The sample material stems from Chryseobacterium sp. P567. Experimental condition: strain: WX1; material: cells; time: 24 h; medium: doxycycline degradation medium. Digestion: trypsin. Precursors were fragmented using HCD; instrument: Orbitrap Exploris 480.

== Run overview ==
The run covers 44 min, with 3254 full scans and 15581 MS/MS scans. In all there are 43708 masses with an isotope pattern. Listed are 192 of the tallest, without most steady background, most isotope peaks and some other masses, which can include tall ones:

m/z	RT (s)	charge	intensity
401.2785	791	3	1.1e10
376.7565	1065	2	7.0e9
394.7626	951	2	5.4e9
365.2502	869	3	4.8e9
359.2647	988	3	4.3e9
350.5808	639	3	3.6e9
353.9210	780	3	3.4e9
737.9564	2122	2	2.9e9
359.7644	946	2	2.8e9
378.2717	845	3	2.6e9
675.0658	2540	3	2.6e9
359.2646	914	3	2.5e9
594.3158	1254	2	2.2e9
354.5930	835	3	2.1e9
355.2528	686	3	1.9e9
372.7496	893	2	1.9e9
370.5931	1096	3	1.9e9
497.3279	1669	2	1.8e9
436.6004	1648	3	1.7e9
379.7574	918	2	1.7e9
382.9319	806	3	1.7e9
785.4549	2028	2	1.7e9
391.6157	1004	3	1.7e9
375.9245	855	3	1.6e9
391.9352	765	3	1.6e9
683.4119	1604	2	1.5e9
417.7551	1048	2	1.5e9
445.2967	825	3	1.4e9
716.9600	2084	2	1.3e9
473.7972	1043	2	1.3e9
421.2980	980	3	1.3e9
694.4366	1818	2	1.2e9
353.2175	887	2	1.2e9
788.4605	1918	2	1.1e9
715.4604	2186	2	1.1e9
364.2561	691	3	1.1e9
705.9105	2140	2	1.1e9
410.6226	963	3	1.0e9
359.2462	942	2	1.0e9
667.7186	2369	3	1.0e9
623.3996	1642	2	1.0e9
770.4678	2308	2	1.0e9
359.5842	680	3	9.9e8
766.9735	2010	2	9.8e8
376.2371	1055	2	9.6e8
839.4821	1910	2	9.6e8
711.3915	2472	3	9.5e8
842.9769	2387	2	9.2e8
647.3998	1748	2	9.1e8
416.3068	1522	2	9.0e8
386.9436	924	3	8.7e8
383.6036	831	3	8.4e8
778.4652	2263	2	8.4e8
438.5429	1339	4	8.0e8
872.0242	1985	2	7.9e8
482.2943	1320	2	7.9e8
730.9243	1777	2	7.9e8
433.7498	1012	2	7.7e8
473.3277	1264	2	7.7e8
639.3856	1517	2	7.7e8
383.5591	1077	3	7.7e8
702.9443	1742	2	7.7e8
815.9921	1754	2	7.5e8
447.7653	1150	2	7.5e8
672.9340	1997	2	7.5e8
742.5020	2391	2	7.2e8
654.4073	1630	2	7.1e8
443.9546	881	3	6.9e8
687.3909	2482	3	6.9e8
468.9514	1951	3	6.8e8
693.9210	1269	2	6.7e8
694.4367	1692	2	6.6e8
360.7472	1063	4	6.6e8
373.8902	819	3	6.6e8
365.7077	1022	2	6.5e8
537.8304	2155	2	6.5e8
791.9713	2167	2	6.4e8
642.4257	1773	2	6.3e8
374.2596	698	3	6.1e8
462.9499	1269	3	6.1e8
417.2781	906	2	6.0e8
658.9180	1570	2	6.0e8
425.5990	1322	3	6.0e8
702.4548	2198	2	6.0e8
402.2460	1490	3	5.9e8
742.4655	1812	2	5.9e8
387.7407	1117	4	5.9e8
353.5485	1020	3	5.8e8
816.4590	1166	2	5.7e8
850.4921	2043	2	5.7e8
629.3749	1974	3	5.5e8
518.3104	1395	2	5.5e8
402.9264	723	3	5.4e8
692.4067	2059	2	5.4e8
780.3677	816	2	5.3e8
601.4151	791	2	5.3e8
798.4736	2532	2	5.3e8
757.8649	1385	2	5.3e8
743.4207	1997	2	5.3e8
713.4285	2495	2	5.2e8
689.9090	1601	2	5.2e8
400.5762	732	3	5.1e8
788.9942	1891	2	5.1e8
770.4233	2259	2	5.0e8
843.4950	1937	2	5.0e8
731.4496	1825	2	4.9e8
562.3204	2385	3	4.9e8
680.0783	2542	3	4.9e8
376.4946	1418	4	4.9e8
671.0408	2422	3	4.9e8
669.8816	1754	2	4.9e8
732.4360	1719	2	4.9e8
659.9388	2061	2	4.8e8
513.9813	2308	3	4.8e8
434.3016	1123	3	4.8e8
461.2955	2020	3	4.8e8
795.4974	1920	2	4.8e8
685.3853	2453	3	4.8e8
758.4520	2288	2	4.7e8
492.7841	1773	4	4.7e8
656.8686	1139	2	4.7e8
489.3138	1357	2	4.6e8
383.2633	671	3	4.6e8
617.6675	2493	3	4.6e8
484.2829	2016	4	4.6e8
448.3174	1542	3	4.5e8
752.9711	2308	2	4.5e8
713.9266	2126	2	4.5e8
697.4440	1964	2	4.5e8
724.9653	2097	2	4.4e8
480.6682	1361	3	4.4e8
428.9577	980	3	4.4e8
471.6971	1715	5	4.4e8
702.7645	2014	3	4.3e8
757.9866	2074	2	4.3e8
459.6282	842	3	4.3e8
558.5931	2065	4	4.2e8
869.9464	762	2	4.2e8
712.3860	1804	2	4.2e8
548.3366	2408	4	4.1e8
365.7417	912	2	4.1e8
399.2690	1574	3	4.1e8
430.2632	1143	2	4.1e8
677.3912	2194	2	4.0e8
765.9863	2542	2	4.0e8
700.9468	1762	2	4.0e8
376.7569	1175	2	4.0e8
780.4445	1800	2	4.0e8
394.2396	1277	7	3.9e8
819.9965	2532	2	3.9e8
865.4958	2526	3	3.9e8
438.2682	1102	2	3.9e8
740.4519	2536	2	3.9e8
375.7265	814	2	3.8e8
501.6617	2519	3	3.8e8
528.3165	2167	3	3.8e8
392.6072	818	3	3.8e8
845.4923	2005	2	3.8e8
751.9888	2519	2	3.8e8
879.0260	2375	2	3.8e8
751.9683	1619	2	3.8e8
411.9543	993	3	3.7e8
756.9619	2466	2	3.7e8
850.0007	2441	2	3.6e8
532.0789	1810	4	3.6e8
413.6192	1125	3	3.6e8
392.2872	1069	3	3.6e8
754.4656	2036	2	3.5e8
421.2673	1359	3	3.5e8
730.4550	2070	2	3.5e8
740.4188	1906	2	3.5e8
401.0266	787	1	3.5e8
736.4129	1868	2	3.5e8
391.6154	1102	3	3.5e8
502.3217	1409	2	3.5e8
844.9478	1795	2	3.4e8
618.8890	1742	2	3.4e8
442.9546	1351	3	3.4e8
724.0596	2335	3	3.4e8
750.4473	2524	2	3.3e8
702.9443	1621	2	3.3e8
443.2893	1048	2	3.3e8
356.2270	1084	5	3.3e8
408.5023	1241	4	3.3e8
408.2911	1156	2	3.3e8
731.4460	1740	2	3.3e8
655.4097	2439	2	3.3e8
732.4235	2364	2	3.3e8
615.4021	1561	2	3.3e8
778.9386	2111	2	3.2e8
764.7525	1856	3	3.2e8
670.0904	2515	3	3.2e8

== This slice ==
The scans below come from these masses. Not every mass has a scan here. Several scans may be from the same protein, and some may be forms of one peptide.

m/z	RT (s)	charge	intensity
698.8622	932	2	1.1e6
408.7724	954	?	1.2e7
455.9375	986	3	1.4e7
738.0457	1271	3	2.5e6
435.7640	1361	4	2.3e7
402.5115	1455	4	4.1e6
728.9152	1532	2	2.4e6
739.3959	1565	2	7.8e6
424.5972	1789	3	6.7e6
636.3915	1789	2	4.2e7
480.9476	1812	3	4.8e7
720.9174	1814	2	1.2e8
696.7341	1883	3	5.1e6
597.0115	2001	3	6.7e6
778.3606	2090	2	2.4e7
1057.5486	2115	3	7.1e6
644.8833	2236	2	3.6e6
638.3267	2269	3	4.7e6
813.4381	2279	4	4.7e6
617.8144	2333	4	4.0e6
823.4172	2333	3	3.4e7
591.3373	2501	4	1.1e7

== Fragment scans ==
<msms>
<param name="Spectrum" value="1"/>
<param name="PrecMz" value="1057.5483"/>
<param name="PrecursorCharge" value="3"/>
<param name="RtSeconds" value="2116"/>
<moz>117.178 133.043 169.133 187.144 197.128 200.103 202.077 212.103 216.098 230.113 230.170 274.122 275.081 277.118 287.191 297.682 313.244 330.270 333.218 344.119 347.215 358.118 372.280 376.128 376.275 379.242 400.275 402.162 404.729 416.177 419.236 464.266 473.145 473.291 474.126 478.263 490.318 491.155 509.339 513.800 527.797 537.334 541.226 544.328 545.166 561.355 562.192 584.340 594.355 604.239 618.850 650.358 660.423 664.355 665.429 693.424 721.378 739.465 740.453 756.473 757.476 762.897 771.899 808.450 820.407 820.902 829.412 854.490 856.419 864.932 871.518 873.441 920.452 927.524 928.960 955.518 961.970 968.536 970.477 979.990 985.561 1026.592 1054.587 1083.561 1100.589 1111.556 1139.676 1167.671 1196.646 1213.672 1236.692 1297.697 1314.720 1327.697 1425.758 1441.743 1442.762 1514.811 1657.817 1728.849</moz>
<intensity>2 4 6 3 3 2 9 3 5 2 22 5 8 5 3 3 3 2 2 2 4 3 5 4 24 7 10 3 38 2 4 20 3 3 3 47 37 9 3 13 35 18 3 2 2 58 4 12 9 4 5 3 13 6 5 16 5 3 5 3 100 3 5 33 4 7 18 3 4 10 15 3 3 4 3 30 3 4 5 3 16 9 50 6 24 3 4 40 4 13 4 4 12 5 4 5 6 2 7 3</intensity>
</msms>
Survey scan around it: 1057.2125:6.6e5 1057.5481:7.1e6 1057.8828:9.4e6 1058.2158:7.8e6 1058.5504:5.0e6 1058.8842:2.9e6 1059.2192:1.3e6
Rank 1: (+229.16)-GIHGVDFVIC(+57.02)NTDAQTLDNNPVANK(+229.16)
Probability correct: 99%
Close rivals: none
Marked peaks: 757.48: y5 | 561.36: y3 | 1054.59: b8 | 478.26: b7++ | 1167.67: b9 | 404.73: b6++ | 490.32: y2 | 527.80: b8++ | 808.45: b6 | 955.52: b7 | 376.28: y1 | 1100.59: y8 | 230.17: intact tag | 537.33: b3 | 829.41: b13++ | 693.42: b5 | 985.56: y7 | 871.52: y6 | 660.42: y4 | 1213.67: y9 | 584.34: b9++ | 1314.72: y10 | 864.93: b14++ | 400.28: b2 | 594.36: b4 | 491.16: internal C(+57.02)NTD | 1026.59: a8 | 275.08: internal C(+57.02)N | 379.24: y5++ | 820.90: b13-NH3++ | 1657.82: b13 | 1083.56: y8-NH3 | 169.13: internal PV-CO | 664.36: b10++ | 1327.70: b10 | 721.38: b11++ | 970.48: b16-H2O++ | 1441.74: b11 | 740.45: y5-NH3 | 665.43: a5 | 372.28: a2 | 274.12: internal IC(+57.02) | 216.10: internal NT | 771.90: b12++ | 376.13: internal C(+57.02)NT | 1297.70: y10-NH3 | 927.52: a7 | 133.04: imm. C(cam) | 347.22: b5++ | 968.54: y7-NH3 | 856.42: b14-NH3++ | 1196.65: y9-NH3 | 820.41: b13-H2O++ | 1425.76: y11-NH3 | 1139.68: a9 | 854.49: y6-NH3 | 928.96: b15++ | 297.68: b4++ | 212.10: internal NP | 1728.85: b14 | 197.13: internal PV | 762.90: b12-H2O++ | 402.16: internal NTDA | 920.45: b15-NH3++ | 509.34: a3 | 473.29: y2-NH3 | 287.19: b1 | 358.12: internal C(+57.02)NT-H2O | 200.10: internal AQ | 230.11: internal QT | 344.12: internal DNN | 416.18: internal TDAQ | 544.33: y3-NH3

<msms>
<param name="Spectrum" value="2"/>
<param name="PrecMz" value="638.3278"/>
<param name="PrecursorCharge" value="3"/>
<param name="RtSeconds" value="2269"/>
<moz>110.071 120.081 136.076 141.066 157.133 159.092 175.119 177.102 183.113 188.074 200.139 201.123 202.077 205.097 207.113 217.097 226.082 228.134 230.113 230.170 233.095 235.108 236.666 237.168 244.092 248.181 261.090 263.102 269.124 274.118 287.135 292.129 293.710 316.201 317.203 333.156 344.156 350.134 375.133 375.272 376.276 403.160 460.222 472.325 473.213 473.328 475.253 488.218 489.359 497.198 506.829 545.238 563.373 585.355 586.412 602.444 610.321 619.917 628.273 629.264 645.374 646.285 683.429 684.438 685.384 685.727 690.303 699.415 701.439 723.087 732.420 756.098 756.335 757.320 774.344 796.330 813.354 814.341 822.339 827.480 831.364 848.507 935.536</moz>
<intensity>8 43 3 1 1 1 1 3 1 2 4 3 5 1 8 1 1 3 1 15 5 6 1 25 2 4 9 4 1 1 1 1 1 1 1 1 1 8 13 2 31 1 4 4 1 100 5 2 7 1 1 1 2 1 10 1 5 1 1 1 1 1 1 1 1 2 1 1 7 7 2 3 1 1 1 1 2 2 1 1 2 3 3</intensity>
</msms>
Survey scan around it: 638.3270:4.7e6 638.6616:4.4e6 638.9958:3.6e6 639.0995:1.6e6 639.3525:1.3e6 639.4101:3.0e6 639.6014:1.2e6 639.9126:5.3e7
Rank 1: MENIGTQGFSFDLPK(+229.16)
Probability correct: 99%
Close rivals: none
Marked peaks: 473.33: y2 | 120.08: imm. F | 376.28: y1 | 237.17: y2++ | 230.17: intact tag | 375.13: b3 | 586.41: y3 | 261.09: b2 | 207.11: internal FS-CO | 350.13: internal SFD | 701.44: y4 | 235.11: internal FS | 233.10: a2 | 200.14: internal NI-CO | 263.10: internal FD | 460.22: a4 | 935.54: y6 | 848.51: y5 | 177.10: internal GF-CO | 228.13: internal NI | 488.22: b4 | 831.36: b8 | 244.09: internal EN | 814.34: b8-NH3 | 813.35: b8-H2O | 217.10: internal FS-H2O | 226.08: internal EN-H2O | 292.13: internal GFS | 205.10: internal GF | 269.12: internal GTQ-H2O | 287.14: internal GTQ | 274.12: internal GFS-H2O | 774.34: b7 | 628.27: b6-H2O | 344.16: internal GTQG | 230.11: internal TQ | 757.32: b7-NH3 | 646.29: b6 | 629.26: b6-NH3 | 333.16: internal QGF | 683.43: y4-H2O | 293.71: y3++ | 545.24: b5 | 756.34: b7-H2O

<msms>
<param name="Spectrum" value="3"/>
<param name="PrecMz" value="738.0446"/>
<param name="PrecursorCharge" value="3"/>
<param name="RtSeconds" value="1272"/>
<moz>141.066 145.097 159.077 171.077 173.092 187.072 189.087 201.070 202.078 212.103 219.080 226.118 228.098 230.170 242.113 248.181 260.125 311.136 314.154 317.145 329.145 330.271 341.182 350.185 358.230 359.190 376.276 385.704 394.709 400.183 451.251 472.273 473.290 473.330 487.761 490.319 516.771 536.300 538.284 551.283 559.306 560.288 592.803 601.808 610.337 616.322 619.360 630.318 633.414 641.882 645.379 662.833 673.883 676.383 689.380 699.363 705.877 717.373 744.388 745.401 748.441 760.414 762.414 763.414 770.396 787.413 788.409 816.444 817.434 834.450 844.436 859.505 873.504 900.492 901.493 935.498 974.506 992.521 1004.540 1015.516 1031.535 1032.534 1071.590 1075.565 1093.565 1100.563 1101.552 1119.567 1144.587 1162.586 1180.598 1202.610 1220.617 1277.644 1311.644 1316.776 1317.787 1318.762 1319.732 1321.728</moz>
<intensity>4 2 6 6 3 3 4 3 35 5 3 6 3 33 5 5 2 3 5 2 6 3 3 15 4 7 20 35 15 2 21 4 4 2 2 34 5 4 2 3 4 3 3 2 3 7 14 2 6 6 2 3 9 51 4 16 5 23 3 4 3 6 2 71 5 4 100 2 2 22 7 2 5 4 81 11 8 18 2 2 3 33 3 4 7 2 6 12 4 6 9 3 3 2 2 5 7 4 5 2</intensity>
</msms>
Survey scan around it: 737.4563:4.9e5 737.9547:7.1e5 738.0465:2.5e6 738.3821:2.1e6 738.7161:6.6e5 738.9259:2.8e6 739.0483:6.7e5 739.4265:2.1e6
Rank 1: (+229.16)-QNSGTALMSTGTASGENK(+229.16)
Probability correct: 99%
Close rivals: none
Marked peaks: 788.41: b6 | 901.49: b7 | 763.41: y5 | 676.38: y4 | 490.32: y2 | 1032.53: b8 | 230.17: intact tag | 717.37: b5 | 834.45: y6 | 376.28: y1 | 992.52: y8 | 699.36: b5-H2O | 619.36: y3 | 1119.57: b9 | 935.50: y7 | 1180.60: y10 | 974.51: y8-H2O | 1093.57: y9 | 616.32: b4 | 1101.55: b9-H2O | 1162.59: y10-H2O | 760.41: a6 | 159.08: internal GT | 171.08: internal ST-H2O | 770.40: b6-H2O | 242.11: internal TGT-H2O | 873.50: a7 | 745.40: y5-H2O | 559.31: b3 | 189.09: internal ST | 141.07: internal GT-H2O | 1075.57: y9-H2O | 358.23: b1 | 472.27: b2 | 689.38: a5 | 473.29: y2-NH3 | 201.07: internal MS-H2O | 1220.62: b10 | 1202.61: b10-H2O | 173.09: internal TA | 219.08: internal MS | 187.07: internal GE | 1004.54: a8 | 260.13: internal TGT | 816.44: y6-H2O | 1277.64: b11 | 538.28: y9-H2O++ | 317.15: internal SGTA | 487.76: y8-H2O++ | 145.10: internal TA-CO | 1311.64: y11 | 1015.52: b8-NH3

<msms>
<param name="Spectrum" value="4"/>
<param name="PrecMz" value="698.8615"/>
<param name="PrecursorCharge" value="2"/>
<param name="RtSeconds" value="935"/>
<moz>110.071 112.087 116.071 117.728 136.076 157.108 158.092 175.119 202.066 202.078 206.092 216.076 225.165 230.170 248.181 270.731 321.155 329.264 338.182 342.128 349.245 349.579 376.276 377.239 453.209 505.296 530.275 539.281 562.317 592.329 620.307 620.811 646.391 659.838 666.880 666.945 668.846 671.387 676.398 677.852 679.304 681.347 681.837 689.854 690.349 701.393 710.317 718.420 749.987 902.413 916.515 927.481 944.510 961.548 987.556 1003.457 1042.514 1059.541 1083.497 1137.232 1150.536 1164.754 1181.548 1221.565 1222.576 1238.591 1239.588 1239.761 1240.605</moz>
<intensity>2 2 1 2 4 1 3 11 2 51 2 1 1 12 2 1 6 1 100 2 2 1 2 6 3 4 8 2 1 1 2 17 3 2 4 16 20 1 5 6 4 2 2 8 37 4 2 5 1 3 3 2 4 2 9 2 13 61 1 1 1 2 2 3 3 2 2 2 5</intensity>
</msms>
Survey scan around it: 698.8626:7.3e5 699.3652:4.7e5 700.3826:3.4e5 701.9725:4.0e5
Rank 1: (+229.16)-FQGRPEDYR
Probability correct: 90%
Close rivals: none
Marked peaks: 338.18: y2 | 1059.54: b7 | 690.35: parent-NH3++ | 1042.51: b7-NH3 | 230.17: intact tag | 175.12: y1 | 689.85: parent-H2O++ | 530.28: b7++ | 321.16: y2-NH3 | 377.24: b1 | 718.42: b4 | 701.39: b4-NH3 | 944.51: b6 | 136.08: imm. Y | 679.30: y5 | 505.30: b2 | 916.52: a6 | 453.21: y3 | 158.09: y1-NH3 | 112.09: imm. R-NH3 | 342.13: internal PED | 927.48: b6-NH3 | 349.25: a1 | 1003.46: y8-NH3 | 562.32: b3 | 157.11: y1-H2O

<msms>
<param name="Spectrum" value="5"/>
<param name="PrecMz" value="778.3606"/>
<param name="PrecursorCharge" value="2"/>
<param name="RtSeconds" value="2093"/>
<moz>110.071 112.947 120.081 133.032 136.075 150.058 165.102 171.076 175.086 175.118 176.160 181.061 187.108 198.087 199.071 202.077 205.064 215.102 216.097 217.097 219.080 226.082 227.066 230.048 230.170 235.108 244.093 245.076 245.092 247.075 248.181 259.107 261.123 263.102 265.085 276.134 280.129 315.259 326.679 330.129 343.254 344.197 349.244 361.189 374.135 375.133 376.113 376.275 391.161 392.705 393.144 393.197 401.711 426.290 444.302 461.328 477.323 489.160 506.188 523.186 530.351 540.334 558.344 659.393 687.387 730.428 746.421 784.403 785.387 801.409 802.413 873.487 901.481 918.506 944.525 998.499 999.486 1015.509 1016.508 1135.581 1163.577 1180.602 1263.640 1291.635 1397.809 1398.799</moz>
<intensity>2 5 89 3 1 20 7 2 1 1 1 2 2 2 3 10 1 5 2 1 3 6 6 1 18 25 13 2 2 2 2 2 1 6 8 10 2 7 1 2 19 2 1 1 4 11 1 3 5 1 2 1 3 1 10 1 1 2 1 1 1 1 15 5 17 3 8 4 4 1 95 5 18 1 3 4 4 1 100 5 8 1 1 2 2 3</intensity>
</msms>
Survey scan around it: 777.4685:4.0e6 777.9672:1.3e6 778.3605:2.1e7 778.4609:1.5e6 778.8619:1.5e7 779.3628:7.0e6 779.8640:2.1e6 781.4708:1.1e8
Rank 1: (+229.16)-ITNEDVDFQDM
Probability correct: 99%
Close rivals: none
Marked peaks: 1016.51: b7 | 802.41: b5 | 120.08: imm. F | 235.11: internal DF-CO | 150.06: y1 | 343.25: b1 | 901.48: b6 | 230.17: intact tag | 687.39: b4 | 558.34: b3 | 244.09: internal NE | 375.13: y3-H2O | 444.30: b2 | 276.13: internal FQ | 265.09: y2 | 1163.58: b8 | 315.26: a1 | 263.10: internal DF | 227.07: internal ED-H2O | 226.08: internal NE-H2O | 215.10: internal DV | 391.16: internal DFQ | 873.49: a6 | 1135.58: a8 | 659.39: a4 | 999.49: b7-NH3 | 998.50: b7-H2O | 785.39: b5-NH3 | 784.40: b5-H2O | 187.11: internal DV-CO | 393.14: y3 | 216.10: internal TN | 198.09: internal TN-H2O | 330.13: internal DVD | 245.08: internal ED | 247.08: y2-H2O | 1291.64: b9 | 506.19: internal DFQD | 540.33: b3-H2O | 376.11: y3-NH3 | 530.35: a3 | 426.29: b2-H2O | 1263.64: a9 | 523.19: y4-NH3

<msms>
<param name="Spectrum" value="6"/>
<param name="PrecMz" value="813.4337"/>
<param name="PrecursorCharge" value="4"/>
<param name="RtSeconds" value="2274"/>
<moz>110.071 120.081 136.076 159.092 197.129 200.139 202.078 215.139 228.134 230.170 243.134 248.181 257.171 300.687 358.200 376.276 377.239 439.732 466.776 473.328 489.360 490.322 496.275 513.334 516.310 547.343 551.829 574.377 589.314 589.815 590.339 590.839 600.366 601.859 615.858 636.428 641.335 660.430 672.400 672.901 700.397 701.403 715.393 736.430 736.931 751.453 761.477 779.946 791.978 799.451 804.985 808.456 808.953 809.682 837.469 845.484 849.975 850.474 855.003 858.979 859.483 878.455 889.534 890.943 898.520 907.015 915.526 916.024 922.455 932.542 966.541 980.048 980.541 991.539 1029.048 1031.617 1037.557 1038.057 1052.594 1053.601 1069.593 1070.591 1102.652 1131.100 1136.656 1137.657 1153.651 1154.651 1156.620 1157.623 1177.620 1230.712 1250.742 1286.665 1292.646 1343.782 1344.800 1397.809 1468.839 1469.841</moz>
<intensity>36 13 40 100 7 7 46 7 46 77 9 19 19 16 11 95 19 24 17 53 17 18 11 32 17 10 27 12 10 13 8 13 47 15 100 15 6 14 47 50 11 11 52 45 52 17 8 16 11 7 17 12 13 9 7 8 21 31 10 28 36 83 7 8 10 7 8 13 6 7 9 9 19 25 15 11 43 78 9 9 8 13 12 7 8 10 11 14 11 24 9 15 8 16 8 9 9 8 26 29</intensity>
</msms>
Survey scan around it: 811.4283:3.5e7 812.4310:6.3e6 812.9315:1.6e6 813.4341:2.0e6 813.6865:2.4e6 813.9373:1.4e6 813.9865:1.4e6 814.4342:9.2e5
Rank 1: (+229.16)-SK(+229.16)EEVAQIQSGTLEDWLYDSHK(+229.16)
Probability correct: 99%
Close rivals: none
Marked peaks: 615.86: b7++ | 159.09: imm. W | 376.28: y1 | 878.46: y5 | 1038.06: b15++ isotope | 230.17: intact tag | 736.93: b9++ isotope | 715.39: y4 | 672.90: b8++ isotope | 672.40: b8++ | 600.37: y3 | 736.43: b9++ | 1037.56: b15++ | 136.08: imm. Y | 859.48: b12++ isotope | 110.07: imm. H | 513.33: y2 | 850.47: b12-NH3++ | 858.98: b12++ | 551.83: b6++ | 991.54: y6 | 439.73: y5++ | 849.98: b12-H2O++ | 257.17: y2++ | 980.54: b14++ isotope | 466.78: b4++ | 516.31: b5++ | 779.95: b10++ | 300.69: y3++ | 1029.05: b15-NH3++ | 1230.71: b7 | 808.95: b11++ isotope | 589.82: y7++ isotope | 916.02: b13++ isotope | 808.46: b11++ | 1102.65: b6 | 1031.62: b5 | 496.28: y6++ | 358.20: y4++ | 589.31: y7++ | 980.05: b14++ | 1177.62: y7 | 1343.78: b8 | 243.13: internal LE | 915.53: b13++ | 1292.65: y8 | 799.45: b11-H2O++ | 197.13: internal TL-H2O | 932.54: b4 | 907.02: b13-NH3++ | 215.14: internal TL

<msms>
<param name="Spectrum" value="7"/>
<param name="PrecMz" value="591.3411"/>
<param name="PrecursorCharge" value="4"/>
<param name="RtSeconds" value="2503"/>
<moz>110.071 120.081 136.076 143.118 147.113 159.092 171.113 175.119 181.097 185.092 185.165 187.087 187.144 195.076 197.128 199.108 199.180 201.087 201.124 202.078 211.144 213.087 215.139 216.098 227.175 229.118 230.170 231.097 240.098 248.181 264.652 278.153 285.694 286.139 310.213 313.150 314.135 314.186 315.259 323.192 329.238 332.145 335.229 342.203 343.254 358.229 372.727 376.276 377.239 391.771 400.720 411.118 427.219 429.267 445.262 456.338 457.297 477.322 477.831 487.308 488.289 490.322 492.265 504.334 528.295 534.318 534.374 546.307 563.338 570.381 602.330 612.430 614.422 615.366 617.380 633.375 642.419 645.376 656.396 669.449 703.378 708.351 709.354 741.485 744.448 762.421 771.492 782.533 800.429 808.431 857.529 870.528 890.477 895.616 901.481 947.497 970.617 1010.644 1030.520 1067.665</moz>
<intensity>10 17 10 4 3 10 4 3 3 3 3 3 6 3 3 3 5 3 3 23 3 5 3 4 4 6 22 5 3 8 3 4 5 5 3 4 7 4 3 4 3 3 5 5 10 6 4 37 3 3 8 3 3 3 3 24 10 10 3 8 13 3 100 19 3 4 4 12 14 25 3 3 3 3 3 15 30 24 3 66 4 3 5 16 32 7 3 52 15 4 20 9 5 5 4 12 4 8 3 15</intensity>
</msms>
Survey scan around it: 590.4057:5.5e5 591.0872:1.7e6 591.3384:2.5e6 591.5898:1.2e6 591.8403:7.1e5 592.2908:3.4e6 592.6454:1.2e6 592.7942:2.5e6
Rank 1: (+229.16)-SQTVVLLTETLGGAEEQK(+229.16) via the M+1 peak
Probability correct: 90%
Close rivals: none
Marked peaks: 376.28: y1 | 744.45: b5 | 645.38: b4 | 230.17: intact tag | 857.53: b6 | 504.33: y2 | 633.38: y3 | 546.31: b3 | 947.50: y7 | 487.31: y2-NH3 | 314.14: internal TET-H2O | 762.42: y4 | 890.48: y6 | 970.62: b7 | 617.38: a4 | 528.30: b3-H2O | 332.15: internal TET | 445.26: b2 | 615.37: y3-H2O

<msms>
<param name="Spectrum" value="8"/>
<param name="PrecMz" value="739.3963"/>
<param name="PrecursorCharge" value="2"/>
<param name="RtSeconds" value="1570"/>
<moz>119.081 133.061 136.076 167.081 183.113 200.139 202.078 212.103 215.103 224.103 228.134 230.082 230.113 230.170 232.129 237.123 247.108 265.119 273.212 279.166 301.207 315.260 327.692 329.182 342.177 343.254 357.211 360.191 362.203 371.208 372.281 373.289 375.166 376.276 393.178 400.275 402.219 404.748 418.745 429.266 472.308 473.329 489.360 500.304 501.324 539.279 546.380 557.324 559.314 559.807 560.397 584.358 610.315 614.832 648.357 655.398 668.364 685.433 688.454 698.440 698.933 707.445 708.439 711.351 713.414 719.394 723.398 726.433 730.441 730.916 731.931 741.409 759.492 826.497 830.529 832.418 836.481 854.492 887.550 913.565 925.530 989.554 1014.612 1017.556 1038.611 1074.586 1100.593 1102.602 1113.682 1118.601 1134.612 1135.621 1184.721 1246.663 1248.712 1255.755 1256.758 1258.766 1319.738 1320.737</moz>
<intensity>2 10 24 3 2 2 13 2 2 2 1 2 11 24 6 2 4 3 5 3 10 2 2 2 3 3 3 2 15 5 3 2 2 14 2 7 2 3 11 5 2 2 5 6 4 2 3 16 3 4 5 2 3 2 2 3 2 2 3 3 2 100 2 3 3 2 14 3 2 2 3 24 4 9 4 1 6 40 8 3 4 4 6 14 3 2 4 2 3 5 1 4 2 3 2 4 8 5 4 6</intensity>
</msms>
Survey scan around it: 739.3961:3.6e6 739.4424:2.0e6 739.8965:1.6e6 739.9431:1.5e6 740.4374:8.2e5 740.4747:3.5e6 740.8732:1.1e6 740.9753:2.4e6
Rank 1: (+229.16)-AQAGPSLYTQVN
Probability correct: 99%
Close rivals: none
Marked peaks: 854.49: b7 | 230.17: intact tag | 741.41: b6 | 136.08: imm. Y | 557.32: b4 | 723.40: b6-H2O | 1017.56: b8 | 133.06: y1 | 301.21: b1 | 826.50: a7 | 836.48: b7-H2O | 500.30: b3 | 232.13: y2 | 429.27: b2 | 273.21: a1 | 1118.60: b9 | 1100.59: b9-H2O | 342.18: y3-H2O | 713.41: a6 | 1246.66: b10 | 375.17: internal YTQ-H2O | 360.19: y3 | 329.18: internal TQV | 472.31: a3 | 215.10: y2-NH3 | 393.18: internal YTQ

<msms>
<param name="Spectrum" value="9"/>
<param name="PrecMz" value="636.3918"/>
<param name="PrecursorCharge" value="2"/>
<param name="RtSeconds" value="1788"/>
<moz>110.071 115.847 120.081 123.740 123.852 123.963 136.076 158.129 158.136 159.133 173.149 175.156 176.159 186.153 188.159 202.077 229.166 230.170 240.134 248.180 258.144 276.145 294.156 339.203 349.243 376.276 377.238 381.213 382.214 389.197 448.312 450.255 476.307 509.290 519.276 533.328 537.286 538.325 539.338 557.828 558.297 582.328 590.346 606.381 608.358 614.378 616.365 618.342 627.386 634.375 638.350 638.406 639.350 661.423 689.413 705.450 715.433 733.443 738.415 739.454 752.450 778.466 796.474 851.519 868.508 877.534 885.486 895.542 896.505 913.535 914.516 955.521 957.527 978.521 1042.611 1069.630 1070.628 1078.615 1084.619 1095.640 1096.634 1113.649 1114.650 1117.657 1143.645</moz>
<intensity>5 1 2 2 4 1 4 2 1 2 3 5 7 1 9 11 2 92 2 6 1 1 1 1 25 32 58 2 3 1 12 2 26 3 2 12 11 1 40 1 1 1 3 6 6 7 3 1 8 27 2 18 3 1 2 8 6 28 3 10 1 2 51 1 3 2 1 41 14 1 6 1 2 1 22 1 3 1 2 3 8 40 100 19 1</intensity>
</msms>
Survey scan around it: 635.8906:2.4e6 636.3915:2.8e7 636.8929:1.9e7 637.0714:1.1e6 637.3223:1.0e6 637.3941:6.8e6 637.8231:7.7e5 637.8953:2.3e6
Rank 1: (+229.16)-FVGTVYK(+229.16)
Probability correct: 99%
Close rivals: none
Marked peaks: 230.17: intact tag | 377.24: b1 | 796.47: y5 | 895.54: y6 | 539.34: y2 | 376.28: y1 | 733.44: b5 | 634.38: b4 | 476.31: b2 | 349.24: a1 | 638.41: y3 | 896.51: b6 | 448.31: a2 | 533.33: b3 | 739.45: y4 | 627.39: parent-H2O++ | 705.45: a5 | 606.38: a4 | 715.43: b5-H2O | 136.08: imm. Y | 616.37: b4-H2O | 868.51: a6 | 240.13: internal VGT-H2O | 120.08: imm. F | 778.47: y5-H2O | 877.53: y6-H2O | 258.14: internal VGT

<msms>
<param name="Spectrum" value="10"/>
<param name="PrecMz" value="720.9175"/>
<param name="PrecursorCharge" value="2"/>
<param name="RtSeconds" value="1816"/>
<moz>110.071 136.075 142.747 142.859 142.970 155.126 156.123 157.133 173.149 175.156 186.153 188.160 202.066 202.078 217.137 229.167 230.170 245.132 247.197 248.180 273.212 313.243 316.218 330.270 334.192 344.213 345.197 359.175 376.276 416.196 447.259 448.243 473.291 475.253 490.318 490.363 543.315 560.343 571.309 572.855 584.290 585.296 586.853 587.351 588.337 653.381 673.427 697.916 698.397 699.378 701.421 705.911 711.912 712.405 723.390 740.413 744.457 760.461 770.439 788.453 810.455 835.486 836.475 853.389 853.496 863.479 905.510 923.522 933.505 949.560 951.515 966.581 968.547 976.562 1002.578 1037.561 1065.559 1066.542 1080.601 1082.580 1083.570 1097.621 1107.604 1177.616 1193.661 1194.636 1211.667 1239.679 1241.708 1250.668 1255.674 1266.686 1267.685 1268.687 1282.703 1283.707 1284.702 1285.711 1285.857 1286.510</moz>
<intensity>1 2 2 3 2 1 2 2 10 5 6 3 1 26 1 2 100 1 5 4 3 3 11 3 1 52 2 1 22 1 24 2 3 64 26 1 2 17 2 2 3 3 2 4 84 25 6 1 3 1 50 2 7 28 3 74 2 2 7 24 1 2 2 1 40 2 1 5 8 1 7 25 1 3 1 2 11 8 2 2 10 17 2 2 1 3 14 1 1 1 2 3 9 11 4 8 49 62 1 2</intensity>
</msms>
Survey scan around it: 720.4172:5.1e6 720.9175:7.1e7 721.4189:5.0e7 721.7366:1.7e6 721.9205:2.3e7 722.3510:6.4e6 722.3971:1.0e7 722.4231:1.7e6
Rank 1: (+229.16)-NMLISYNK(+229.16)
Probability correct: 99%
Close rivals: none
Marked peaks: 230.17: intact tag | 588.34: b3 | 740.41: y4 | 475.25: b2 | 344.21: b1 | 701.42: b4 | 853.50: y5 | 712.41: parent-NH3++ | 490.32: y2 | 653.38: y3 | 966.58: y6 | 788.45: b5 | 447.26: a2 | 376.28: y1 | 1097.62: y7 | 560.34: a3 | 316.22: a1 | 1065.56: b7 | 933.51: b6-H2O | 951.52: b6 | 770.44: b5-H2O | 711.91: parent-H2O++ | 673.43: a4 | 923.52: a6 | 473.29: y2-NH3 | 723.39: y4-NH3 | 1037.56: a7 | 836.48: y5-NH3 | 136.08: imm. Y | 760.46: a5 | 571.31: b3-NH3 | 1080.60: y7-NH3 | 835.49: y5-H2O | 245.13: internal ML | 949.56: y6-NH3 | 217.14: internal ML-CO

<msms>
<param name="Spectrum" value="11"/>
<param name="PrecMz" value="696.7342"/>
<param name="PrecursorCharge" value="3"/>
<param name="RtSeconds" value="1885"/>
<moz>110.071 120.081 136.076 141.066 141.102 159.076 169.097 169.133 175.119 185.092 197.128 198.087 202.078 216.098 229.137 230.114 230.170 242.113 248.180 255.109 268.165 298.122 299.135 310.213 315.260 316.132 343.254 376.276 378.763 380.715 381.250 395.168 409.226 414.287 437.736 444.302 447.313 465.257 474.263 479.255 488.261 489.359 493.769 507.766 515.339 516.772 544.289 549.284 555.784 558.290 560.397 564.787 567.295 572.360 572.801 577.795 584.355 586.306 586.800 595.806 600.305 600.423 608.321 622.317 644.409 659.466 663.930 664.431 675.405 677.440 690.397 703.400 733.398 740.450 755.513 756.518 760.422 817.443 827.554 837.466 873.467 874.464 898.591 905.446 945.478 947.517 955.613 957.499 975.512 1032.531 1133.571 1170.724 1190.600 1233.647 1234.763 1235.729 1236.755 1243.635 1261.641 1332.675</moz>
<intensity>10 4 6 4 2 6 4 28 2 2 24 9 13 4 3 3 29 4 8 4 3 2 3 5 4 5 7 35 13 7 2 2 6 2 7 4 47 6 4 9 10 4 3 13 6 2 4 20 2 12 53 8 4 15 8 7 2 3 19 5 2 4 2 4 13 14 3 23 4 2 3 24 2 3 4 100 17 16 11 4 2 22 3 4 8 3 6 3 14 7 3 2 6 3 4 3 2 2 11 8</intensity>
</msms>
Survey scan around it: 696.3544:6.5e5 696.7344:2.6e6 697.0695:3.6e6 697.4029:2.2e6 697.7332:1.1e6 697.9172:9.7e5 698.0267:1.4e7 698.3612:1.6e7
Rank 1: (+229.16)-ITAGMGGGTGTGAAPVIAK(+229.16)
Probability correct: 99%
Close rivals: none
Marked peaks: 756.52: y5 | 560.40: y3 | 447.31: y2 | 376.28: y1 | 230.17: intact tag | 169.13: internal PV-CO | 197.13: internal PV | 703.40: b5 | 874.46: b8 | 760.42: b6 | 817.44: b7 | 572.36: b4 | 659.47: y4 | 975.51: b9 | 378.76: y5++ | 827.55: y6 | 1261.64: b13 | 198.09: internal GGT-H2O | 1332.68: b14 | 343.25: b1 | 1032.53: b10 | 515.34: b3 | 955.61: y8 | 159.08: internal GT | 1190.60: b12 | 310.21: internal PVI | 141.07: internal GT-H2O | 444.30: b2 | 675.41: a5 | 315.26: a1 | 216.10: internal GGT | 169.10: internal AP | 947.52: a9 | 1233.65: a13 | 898.59: y7 | 268.17: internal APV | 230.11: internal TAG | 957.50: b9-H2O | 381.25: internal APVI | 1243.64: b13-H2O | 873.47: y18++ | 141.10: internal AP-CO

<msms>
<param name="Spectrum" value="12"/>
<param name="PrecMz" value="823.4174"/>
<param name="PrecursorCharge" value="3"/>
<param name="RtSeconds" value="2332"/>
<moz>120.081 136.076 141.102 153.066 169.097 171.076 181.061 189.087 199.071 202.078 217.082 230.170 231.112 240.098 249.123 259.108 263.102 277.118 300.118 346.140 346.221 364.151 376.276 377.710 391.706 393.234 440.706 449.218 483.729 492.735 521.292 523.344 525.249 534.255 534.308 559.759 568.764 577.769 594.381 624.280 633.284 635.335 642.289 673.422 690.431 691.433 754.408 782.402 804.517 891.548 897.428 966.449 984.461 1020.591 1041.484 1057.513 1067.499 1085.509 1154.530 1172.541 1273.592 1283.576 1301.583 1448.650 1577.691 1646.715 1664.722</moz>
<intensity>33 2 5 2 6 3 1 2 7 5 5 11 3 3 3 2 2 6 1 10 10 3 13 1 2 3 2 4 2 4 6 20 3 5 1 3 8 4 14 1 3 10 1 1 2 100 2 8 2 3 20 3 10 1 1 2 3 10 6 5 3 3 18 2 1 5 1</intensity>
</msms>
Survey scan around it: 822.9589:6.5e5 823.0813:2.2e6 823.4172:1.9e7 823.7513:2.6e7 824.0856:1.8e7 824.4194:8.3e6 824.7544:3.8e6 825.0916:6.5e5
Rank 1: (+229.16)-YQNFDSTSEFESIPAFK(+229.16)
Probability correct: 99%
Close rivals: none
Marked peaks: 691.43: y4 | 120.08: imm. F | 897.43: b5 | 523.34: y2 | 1301.58: b9 | 594.38: y3 | 376.28: y1 | 230.17: intact tag | 346.14: internal SEF-H2O | 635.34: b3 | 1085.51: b7 | 984.46: b6 | 346.22: y4++ | 782.40: b4 | 199.07: internal SE-H2O | 277.12: internal EF | 169.10: internal PA | 1154.53: b8-H2O | 521.29: b2 | 1646.72: b12-H2O | 141.10: internal PA-CO | 1172.54: b8 | 217.08: internal SE | 1283.58: b9-H2O | 1067.50: b7-H2O | 249.12: internal EF-CO | 393.23: b1 | 966.45: b6-H2O | 891.55: y6 | 171.08: internal ST-H2O | 1273.59: a9 | 364.15: internal SEF | 259.11: internal EF-H2O | 804.52: y5 | 754.41: a4 | 1057.51: a7 | 1448.65: b10 | 136.08: imm. Y | 189.09: internal ST | 263.10: internal FD | 1577.69: b11 | 1664.72: b12 | 1020.59: y7 | 673.42: y4-H2O

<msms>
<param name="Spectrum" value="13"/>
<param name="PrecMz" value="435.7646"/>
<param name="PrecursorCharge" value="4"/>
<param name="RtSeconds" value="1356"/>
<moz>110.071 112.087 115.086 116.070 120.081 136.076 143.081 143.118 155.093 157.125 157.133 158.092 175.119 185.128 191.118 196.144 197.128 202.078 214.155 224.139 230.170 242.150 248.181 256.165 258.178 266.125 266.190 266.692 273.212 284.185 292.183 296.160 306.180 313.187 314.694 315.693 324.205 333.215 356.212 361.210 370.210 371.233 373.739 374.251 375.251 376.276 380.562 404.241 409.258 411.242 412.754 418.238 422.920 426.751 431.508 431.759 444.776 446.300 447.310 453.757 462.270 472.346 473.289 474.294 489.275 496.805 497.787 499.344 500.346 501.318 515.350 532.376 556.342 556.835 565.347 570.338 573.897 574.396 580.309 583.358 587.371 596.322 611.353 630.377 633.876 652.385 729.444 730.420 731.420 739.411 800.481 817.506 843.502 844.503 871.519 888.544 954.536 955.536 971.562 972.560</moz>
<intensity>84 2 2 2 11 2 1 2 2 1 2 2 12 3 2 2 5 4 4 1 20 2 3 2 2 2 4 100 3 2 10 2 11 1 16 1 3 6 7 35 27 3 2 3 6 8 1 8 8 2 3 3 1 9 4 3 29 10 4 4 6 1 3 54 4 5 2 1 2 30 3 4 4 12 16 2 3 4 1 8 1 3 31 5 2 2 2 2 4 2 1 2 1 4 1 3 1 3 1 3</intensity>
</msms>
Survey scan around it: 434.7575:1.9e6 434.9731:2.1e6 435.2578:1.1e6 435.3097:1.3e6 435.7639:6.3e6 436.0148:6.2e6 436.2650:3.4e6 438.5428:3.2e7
Rank 1: (+229.16)-MIHQLAAVDK(+229.16)R
Probability correct: 99%
Close rivals: none
Marked peaks: 266.69: y2++ | 110.07: imm. H | 474.29: b2 | 361.21: b1 | 611.35: b3 | 501.32: y7++ | 444.78: y6++ | 370.21: b4++ | 230.17: intact tag | 565.35: y8++ | 556.84: y8-NH3++ | 175.12: y1 | 306.18: b3++ | 446.30: a2 | 426.75: b5++ | 409.26: y5++ | 583.36: a3 | 333.22: a1 | 462.27: b6++ | 630.38: y3-NH3 | 453.76: b6-NH3++ | 556.34: y8-H2O++ | 431.51: parent-NH3++++ | 214.16: internal QL-CO | 489.28: b7-NH3++ | 532.38: y2 | 431.76: parent-NH3++++ isotope | 418.24: b5-NH3++ | 596.32: b9-NH3++ | 473.29: internal DK(+229.16) | 888.54: y6 | 515.35: y2-NH3 | 324.21: y3++ | 185.13: internal LA | 115.09: internal AA-CO | 729.44: y4-NH3 | 373.74: y4++ | 242.15: internal QL | 497.79: b7++ | 739.41: b4 | 266.13: internal HQ | 158.09: y1-NH3 | 157.13: internal LA-CO | 112.09: imm. R-NH3 | 633.88: y9++ | 817.51: y5 | 258.18: y2-NH3++ | 256.17: internal LAA | 315.69: y3-NH3++ | 800.48: y5-NH3 | 313.19: internal QLA | 143.08: internal AA | 871.52: y6-NH3 | 422.92: y9+++

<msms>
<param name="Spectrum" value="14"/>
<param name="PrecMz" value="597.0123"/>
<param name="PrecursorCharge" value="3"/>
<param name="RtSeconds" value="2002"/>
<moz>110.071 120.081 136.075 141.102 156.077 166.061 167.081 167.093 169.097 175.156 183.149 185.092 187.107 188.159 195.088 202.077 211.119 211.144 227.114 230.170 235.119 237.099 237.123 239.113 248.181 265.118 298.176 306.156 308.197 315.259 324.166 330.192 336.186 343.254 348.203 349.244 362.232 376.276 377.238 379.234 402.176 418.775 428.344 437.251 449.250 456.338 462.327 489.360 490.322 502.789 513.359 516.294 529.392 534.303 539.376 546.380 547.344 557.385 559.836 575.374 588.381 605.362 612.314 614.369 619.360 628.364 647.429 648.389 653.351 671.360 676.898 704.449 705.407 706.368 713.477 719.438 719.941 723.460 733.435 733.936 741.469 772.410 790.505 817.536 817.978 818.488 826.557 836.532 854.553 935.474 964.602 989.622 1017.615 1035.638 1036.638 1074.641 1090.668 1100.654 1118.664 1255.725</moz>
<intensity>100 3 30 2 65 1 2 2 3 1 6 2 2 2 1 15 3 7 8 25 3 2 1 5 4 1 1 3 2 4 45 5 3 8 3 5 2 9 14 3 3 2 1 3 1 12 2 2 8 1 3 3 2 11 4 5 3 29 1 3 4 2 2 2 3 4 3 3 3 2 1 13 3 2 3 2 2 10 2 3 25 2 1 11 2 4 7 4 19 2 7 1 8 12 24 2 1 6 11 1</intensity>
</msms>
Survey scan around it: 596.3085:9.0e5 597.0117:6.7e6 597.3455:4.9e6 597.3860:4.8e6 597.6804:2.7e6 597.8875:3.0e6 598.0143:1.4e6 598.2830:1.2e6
Rank 1: (+229.16)-LLTPSIYTHPIPAH
Probability correct: 99%
Close rivals: none
Marked peaks: 110.07: imm. H | 156.08: y1 | 324.17: y3 | 136.08: imm. Y | 557.39: b3 | 230.17: intact tag | 741.47: b5 | 854.55: b6 | 456.34: b2 | 1118.66: b8 | 534.30: y5 | 723.46: b5-H2O | 1017.62: b7 | 343.25: b1 | 227.11: y2 | 826.56: a6 | 211.14: internal PI | 1100.65: b8-H2O | 183.15: internal PI-CO | 239.11: internal TH | 628.36: b9++ | 539.38: b3-H2O | 315.26: a1 | 211.12: internal TH-CO | 235.12: internal HP | 733.94: b11++ isotope | 348.20: internal HPI | 437.25: y4 | 379.23: internal PIPA | 713.48: a5 | 619.36: b9-H2O++ | 402.18: internal YTH | 306.16: y3-H2O | 169.10: internal PA | 336.19: y6++ | 733.44: b11++ | 671.36: y6 | 308.20: internal PIP | 141.10: internal PA-CO | 185.09: internal PS | 167.08: internal PS-H2O | 772.41: y7 | 529.39: a3 | 935.47: y8 | 449.25: internal THPI | 1255.73: b9 | 989.62: a7 | 428.34: a2 | 237.12: internal YT-CO | 298.18: internal PSI | 676.90: b10++ | 1090.67: a8 | 265.12: internal YT

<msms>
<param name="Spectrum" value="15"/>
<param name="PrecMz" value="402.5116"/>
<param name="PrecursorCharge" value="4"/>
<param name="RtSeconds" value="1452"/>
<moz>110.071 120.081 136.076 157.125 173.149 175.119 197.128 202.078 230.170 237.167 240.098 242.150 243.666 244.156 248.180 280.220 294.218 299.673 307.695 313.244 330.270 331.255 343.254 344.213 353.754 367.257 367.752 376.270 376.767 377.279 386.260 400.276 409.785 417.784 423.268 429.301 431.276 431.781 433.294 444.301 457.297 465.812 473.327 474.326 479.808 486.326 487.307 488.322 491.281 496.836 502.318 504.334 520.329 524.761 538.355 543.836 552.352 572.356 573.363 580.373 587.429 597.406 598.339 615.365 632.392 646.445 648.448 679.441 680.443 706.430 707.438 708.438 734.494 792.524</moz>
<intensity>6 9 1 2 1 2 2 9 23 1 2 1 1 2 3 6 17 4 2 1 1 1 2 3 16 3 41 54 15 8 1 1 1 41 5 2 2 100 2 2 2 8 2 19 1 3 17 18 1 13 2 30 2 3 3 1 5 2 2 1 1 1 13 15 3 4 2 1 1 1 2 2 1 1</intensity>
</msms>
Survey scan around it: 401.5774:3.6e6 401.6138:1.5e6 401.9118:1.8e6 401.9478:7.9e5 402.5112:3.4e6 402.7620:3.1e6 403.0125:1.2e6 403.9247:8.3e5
Rank 1: (+229.16)-K(+229.16)FQLQQK(+229.16)
Probability correct: 99%
Close rivals: none
Marked peaks: 431.78: b3++ | 367.75: b2++ | 504.33: y2 | 230.17: intact tag | 488.32: b4++ | 487.31: y2-NH3 | 294.22: b1++ | 615.37: y3-NH3 | 120.08: imm. F | 552.35: b5++ | 423.27: b3-NH3++ | 632.39: y3 | 486.33: y2-H2O | 244.16: y2-NH3++ | 587.43: b1 | 734.49: b2 | 479.81: b4-NH3++ | 543.84: b5-NH3++ | 242.15: internal QL

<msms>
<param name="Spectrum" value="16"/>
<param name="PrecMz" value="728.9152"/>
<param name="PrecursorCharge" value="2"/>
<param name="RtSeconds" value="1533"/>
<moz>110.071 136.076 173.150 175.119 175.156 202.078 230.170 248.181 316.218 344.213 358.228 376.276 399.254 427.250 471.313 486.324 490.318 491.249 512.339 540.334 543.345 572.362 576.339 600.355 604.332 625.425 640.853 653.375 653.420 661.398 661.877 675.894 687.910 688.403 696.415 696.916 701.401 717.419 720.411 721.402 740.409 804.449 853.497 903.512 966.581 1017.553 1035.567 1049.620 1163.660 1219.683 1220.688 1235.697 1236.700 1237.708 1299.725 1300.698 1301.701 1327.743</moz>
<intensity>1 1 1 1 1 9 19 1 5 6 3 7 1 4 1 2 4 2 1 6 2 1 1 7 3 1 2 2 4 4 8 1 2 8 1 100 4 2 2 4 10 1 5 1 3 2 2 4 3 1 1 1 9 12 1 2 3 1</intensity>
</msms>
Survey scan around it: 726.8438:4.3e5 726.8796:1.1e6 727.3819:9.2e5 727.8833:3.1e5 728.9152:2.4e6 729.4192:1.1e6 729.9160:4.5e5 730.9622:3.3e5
Compared with scan 10, the neutral mass is about 16.00 Da heavier. The peaks in common include that scan's b1, y1, y2, y3, y4, y5 and y6. Shifted by that mass: that scan's b2 to 491.25, b3 to 604.33, b4 to 717.42, b5 to 804.45.
Rank 1: (+229.16)-NM(+15.99)LISYNK(+229.16)
Probability correct: 99%
Close rivals: none
Marked peaks: 696.92: parent-CH4SO++ | 230.17: intact tag | 740.41: y4 | 376.28: y1 | 540.33: b3-CH4SO | 344.21: b1 | 853.50: y5 | 316.22: a1 | 490.32: y2 | 427.25: y5++ | 1049.62: y7-CH4SO | 653.42: b4-CH4SO | 966.58: y6 | 604.33: b3 | 717.42: b4 | 491.25: b2 | 1017.55: b7-CH4SO | 653.38: y3 | 576.34: a3 | 136.08: imm. Y | 903.51: b6-CH4SO | 804.45: b5

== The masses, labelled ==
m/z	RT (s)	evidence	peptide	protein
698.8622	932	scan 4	(+229.16)-FQGRPEDYR	Type VI secretion system baseplate subunit TssF (A0A411DIB3)
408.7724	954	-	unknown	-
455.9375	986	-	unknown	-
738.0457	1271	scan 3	(+229.16)-QNSGTALMSTGTASGENK(+229.16)	ftsZ
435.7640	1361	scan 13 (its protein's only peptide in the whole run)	(+229.16)-MIHQLAAVDK(+229.16)R	Acyl-ACP--UDP-N-acetylglucosamine O-acyltransferase (A0A1Z3W3Q0) (rests on one peptide)
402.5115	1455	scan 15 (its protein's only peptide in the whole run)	(+229.16)-K(+229.16)FQLQQK(+229.16)	Uncharacterized protein (A0A1Z3W7Y4) (rests on one peptide)
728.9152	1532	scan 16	(+229.16)-NM(+15.99)LISYNK(+229.16)	Aldehyde dehydrogenase (A0A411DJ84)
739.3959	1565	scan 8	(+229.16)-AQAGPSLYTQVN	S1/P1 Nuclease (A0A411DMY0)
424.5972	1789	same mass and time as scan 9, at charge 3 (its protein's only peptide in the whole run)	(+229.16)-FVGTVYK(+229.16)	Hotdog fold thioesterase (A0A411DSL5) (rests on one peptide)
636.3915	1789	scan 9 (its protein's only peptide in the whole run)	(+229.16)-FVGTVYK(+229.16)	Hotdog fold thioesterase (A0A411DSL5) (rests on one peptide)
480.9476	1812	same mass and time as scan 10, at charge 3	(+229.16)-NMLISYNK(+229.16)	Aldehyde dehydrogenase (A0A411DJ84)
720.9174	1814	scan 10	(+229.16)-NMLISYNK(+229.16)	Aldehyde dehydrogenase (A0A411DJ84)
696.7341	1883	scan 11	(+229.16)-ITAGMGGGTGTGAAPVIAK(+229.16)	ftsZ
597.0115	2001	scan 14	(+229.16)-LLTPSIYTHPIPAH	Type VI secretion system baseplate subunit TssF (A0A411DIB3)
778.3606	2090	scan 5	(+229.16)-ITNEDVDFQDM	Type VI secretion system baseplate subunit TssF (A0A411DIB3)
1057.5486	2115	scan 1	(+229.16)-GIHGVDFVIC(+57.02)NTDAQTLDNNPVANK(+229.16)	ftsZ
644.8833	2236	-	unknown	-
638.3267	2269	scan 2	MENIGTQGFSFDLPK(+229.16)	ftsZ
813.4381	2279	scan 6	(+229.16)-SK(+229.16)EEVAQIQSGTLEDWLYDSHK(+229.16)	S1/P1 Nuclease (A0A411DMY0)
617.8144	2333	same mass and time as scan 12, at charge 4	(+229.16)-YQNFDSTSEFESIPAFK(+229.16)	ftsZ
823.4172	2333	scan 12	(+229.16)-YQNFDSTSEFESIPAFK(+229.16)	ftsZ
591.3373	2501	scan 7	(+229.16)-SQTVVLLTETLGGAEEQK(+229.16) via the M+1 peak	Type VI secretion system baseplate subunit TssF (A0A411DIB3)

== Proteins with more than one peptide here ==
- Scans 1, 2, 3, 11 and 12: 5 peptides of Cell division protein FtsZ (ftsZ, A0A411DSA1, Chryseobacterium indologenes). These scans cover residues 1-15, 41-65, 109-127, 226-243 and 581-597 of its 637 residues.
- Scans 4, 5, 7 and 14: 4 peptides of Type VI secretion system baseplate subunit TssF (EU348_02690, A0A411DIB3, Chryseobacterium indologenes). These scans cover residues 69-82, 161-169, 499-516 and 617-627 of its 627 residues.
- Scans 6 and 8: 2 peptides of S1/P1 Nuclease (EU348_11205, A0A411DMY0, Chryseobacterium indologenes). These scans cover residues 100-111 and 196-217 of its 263 residues.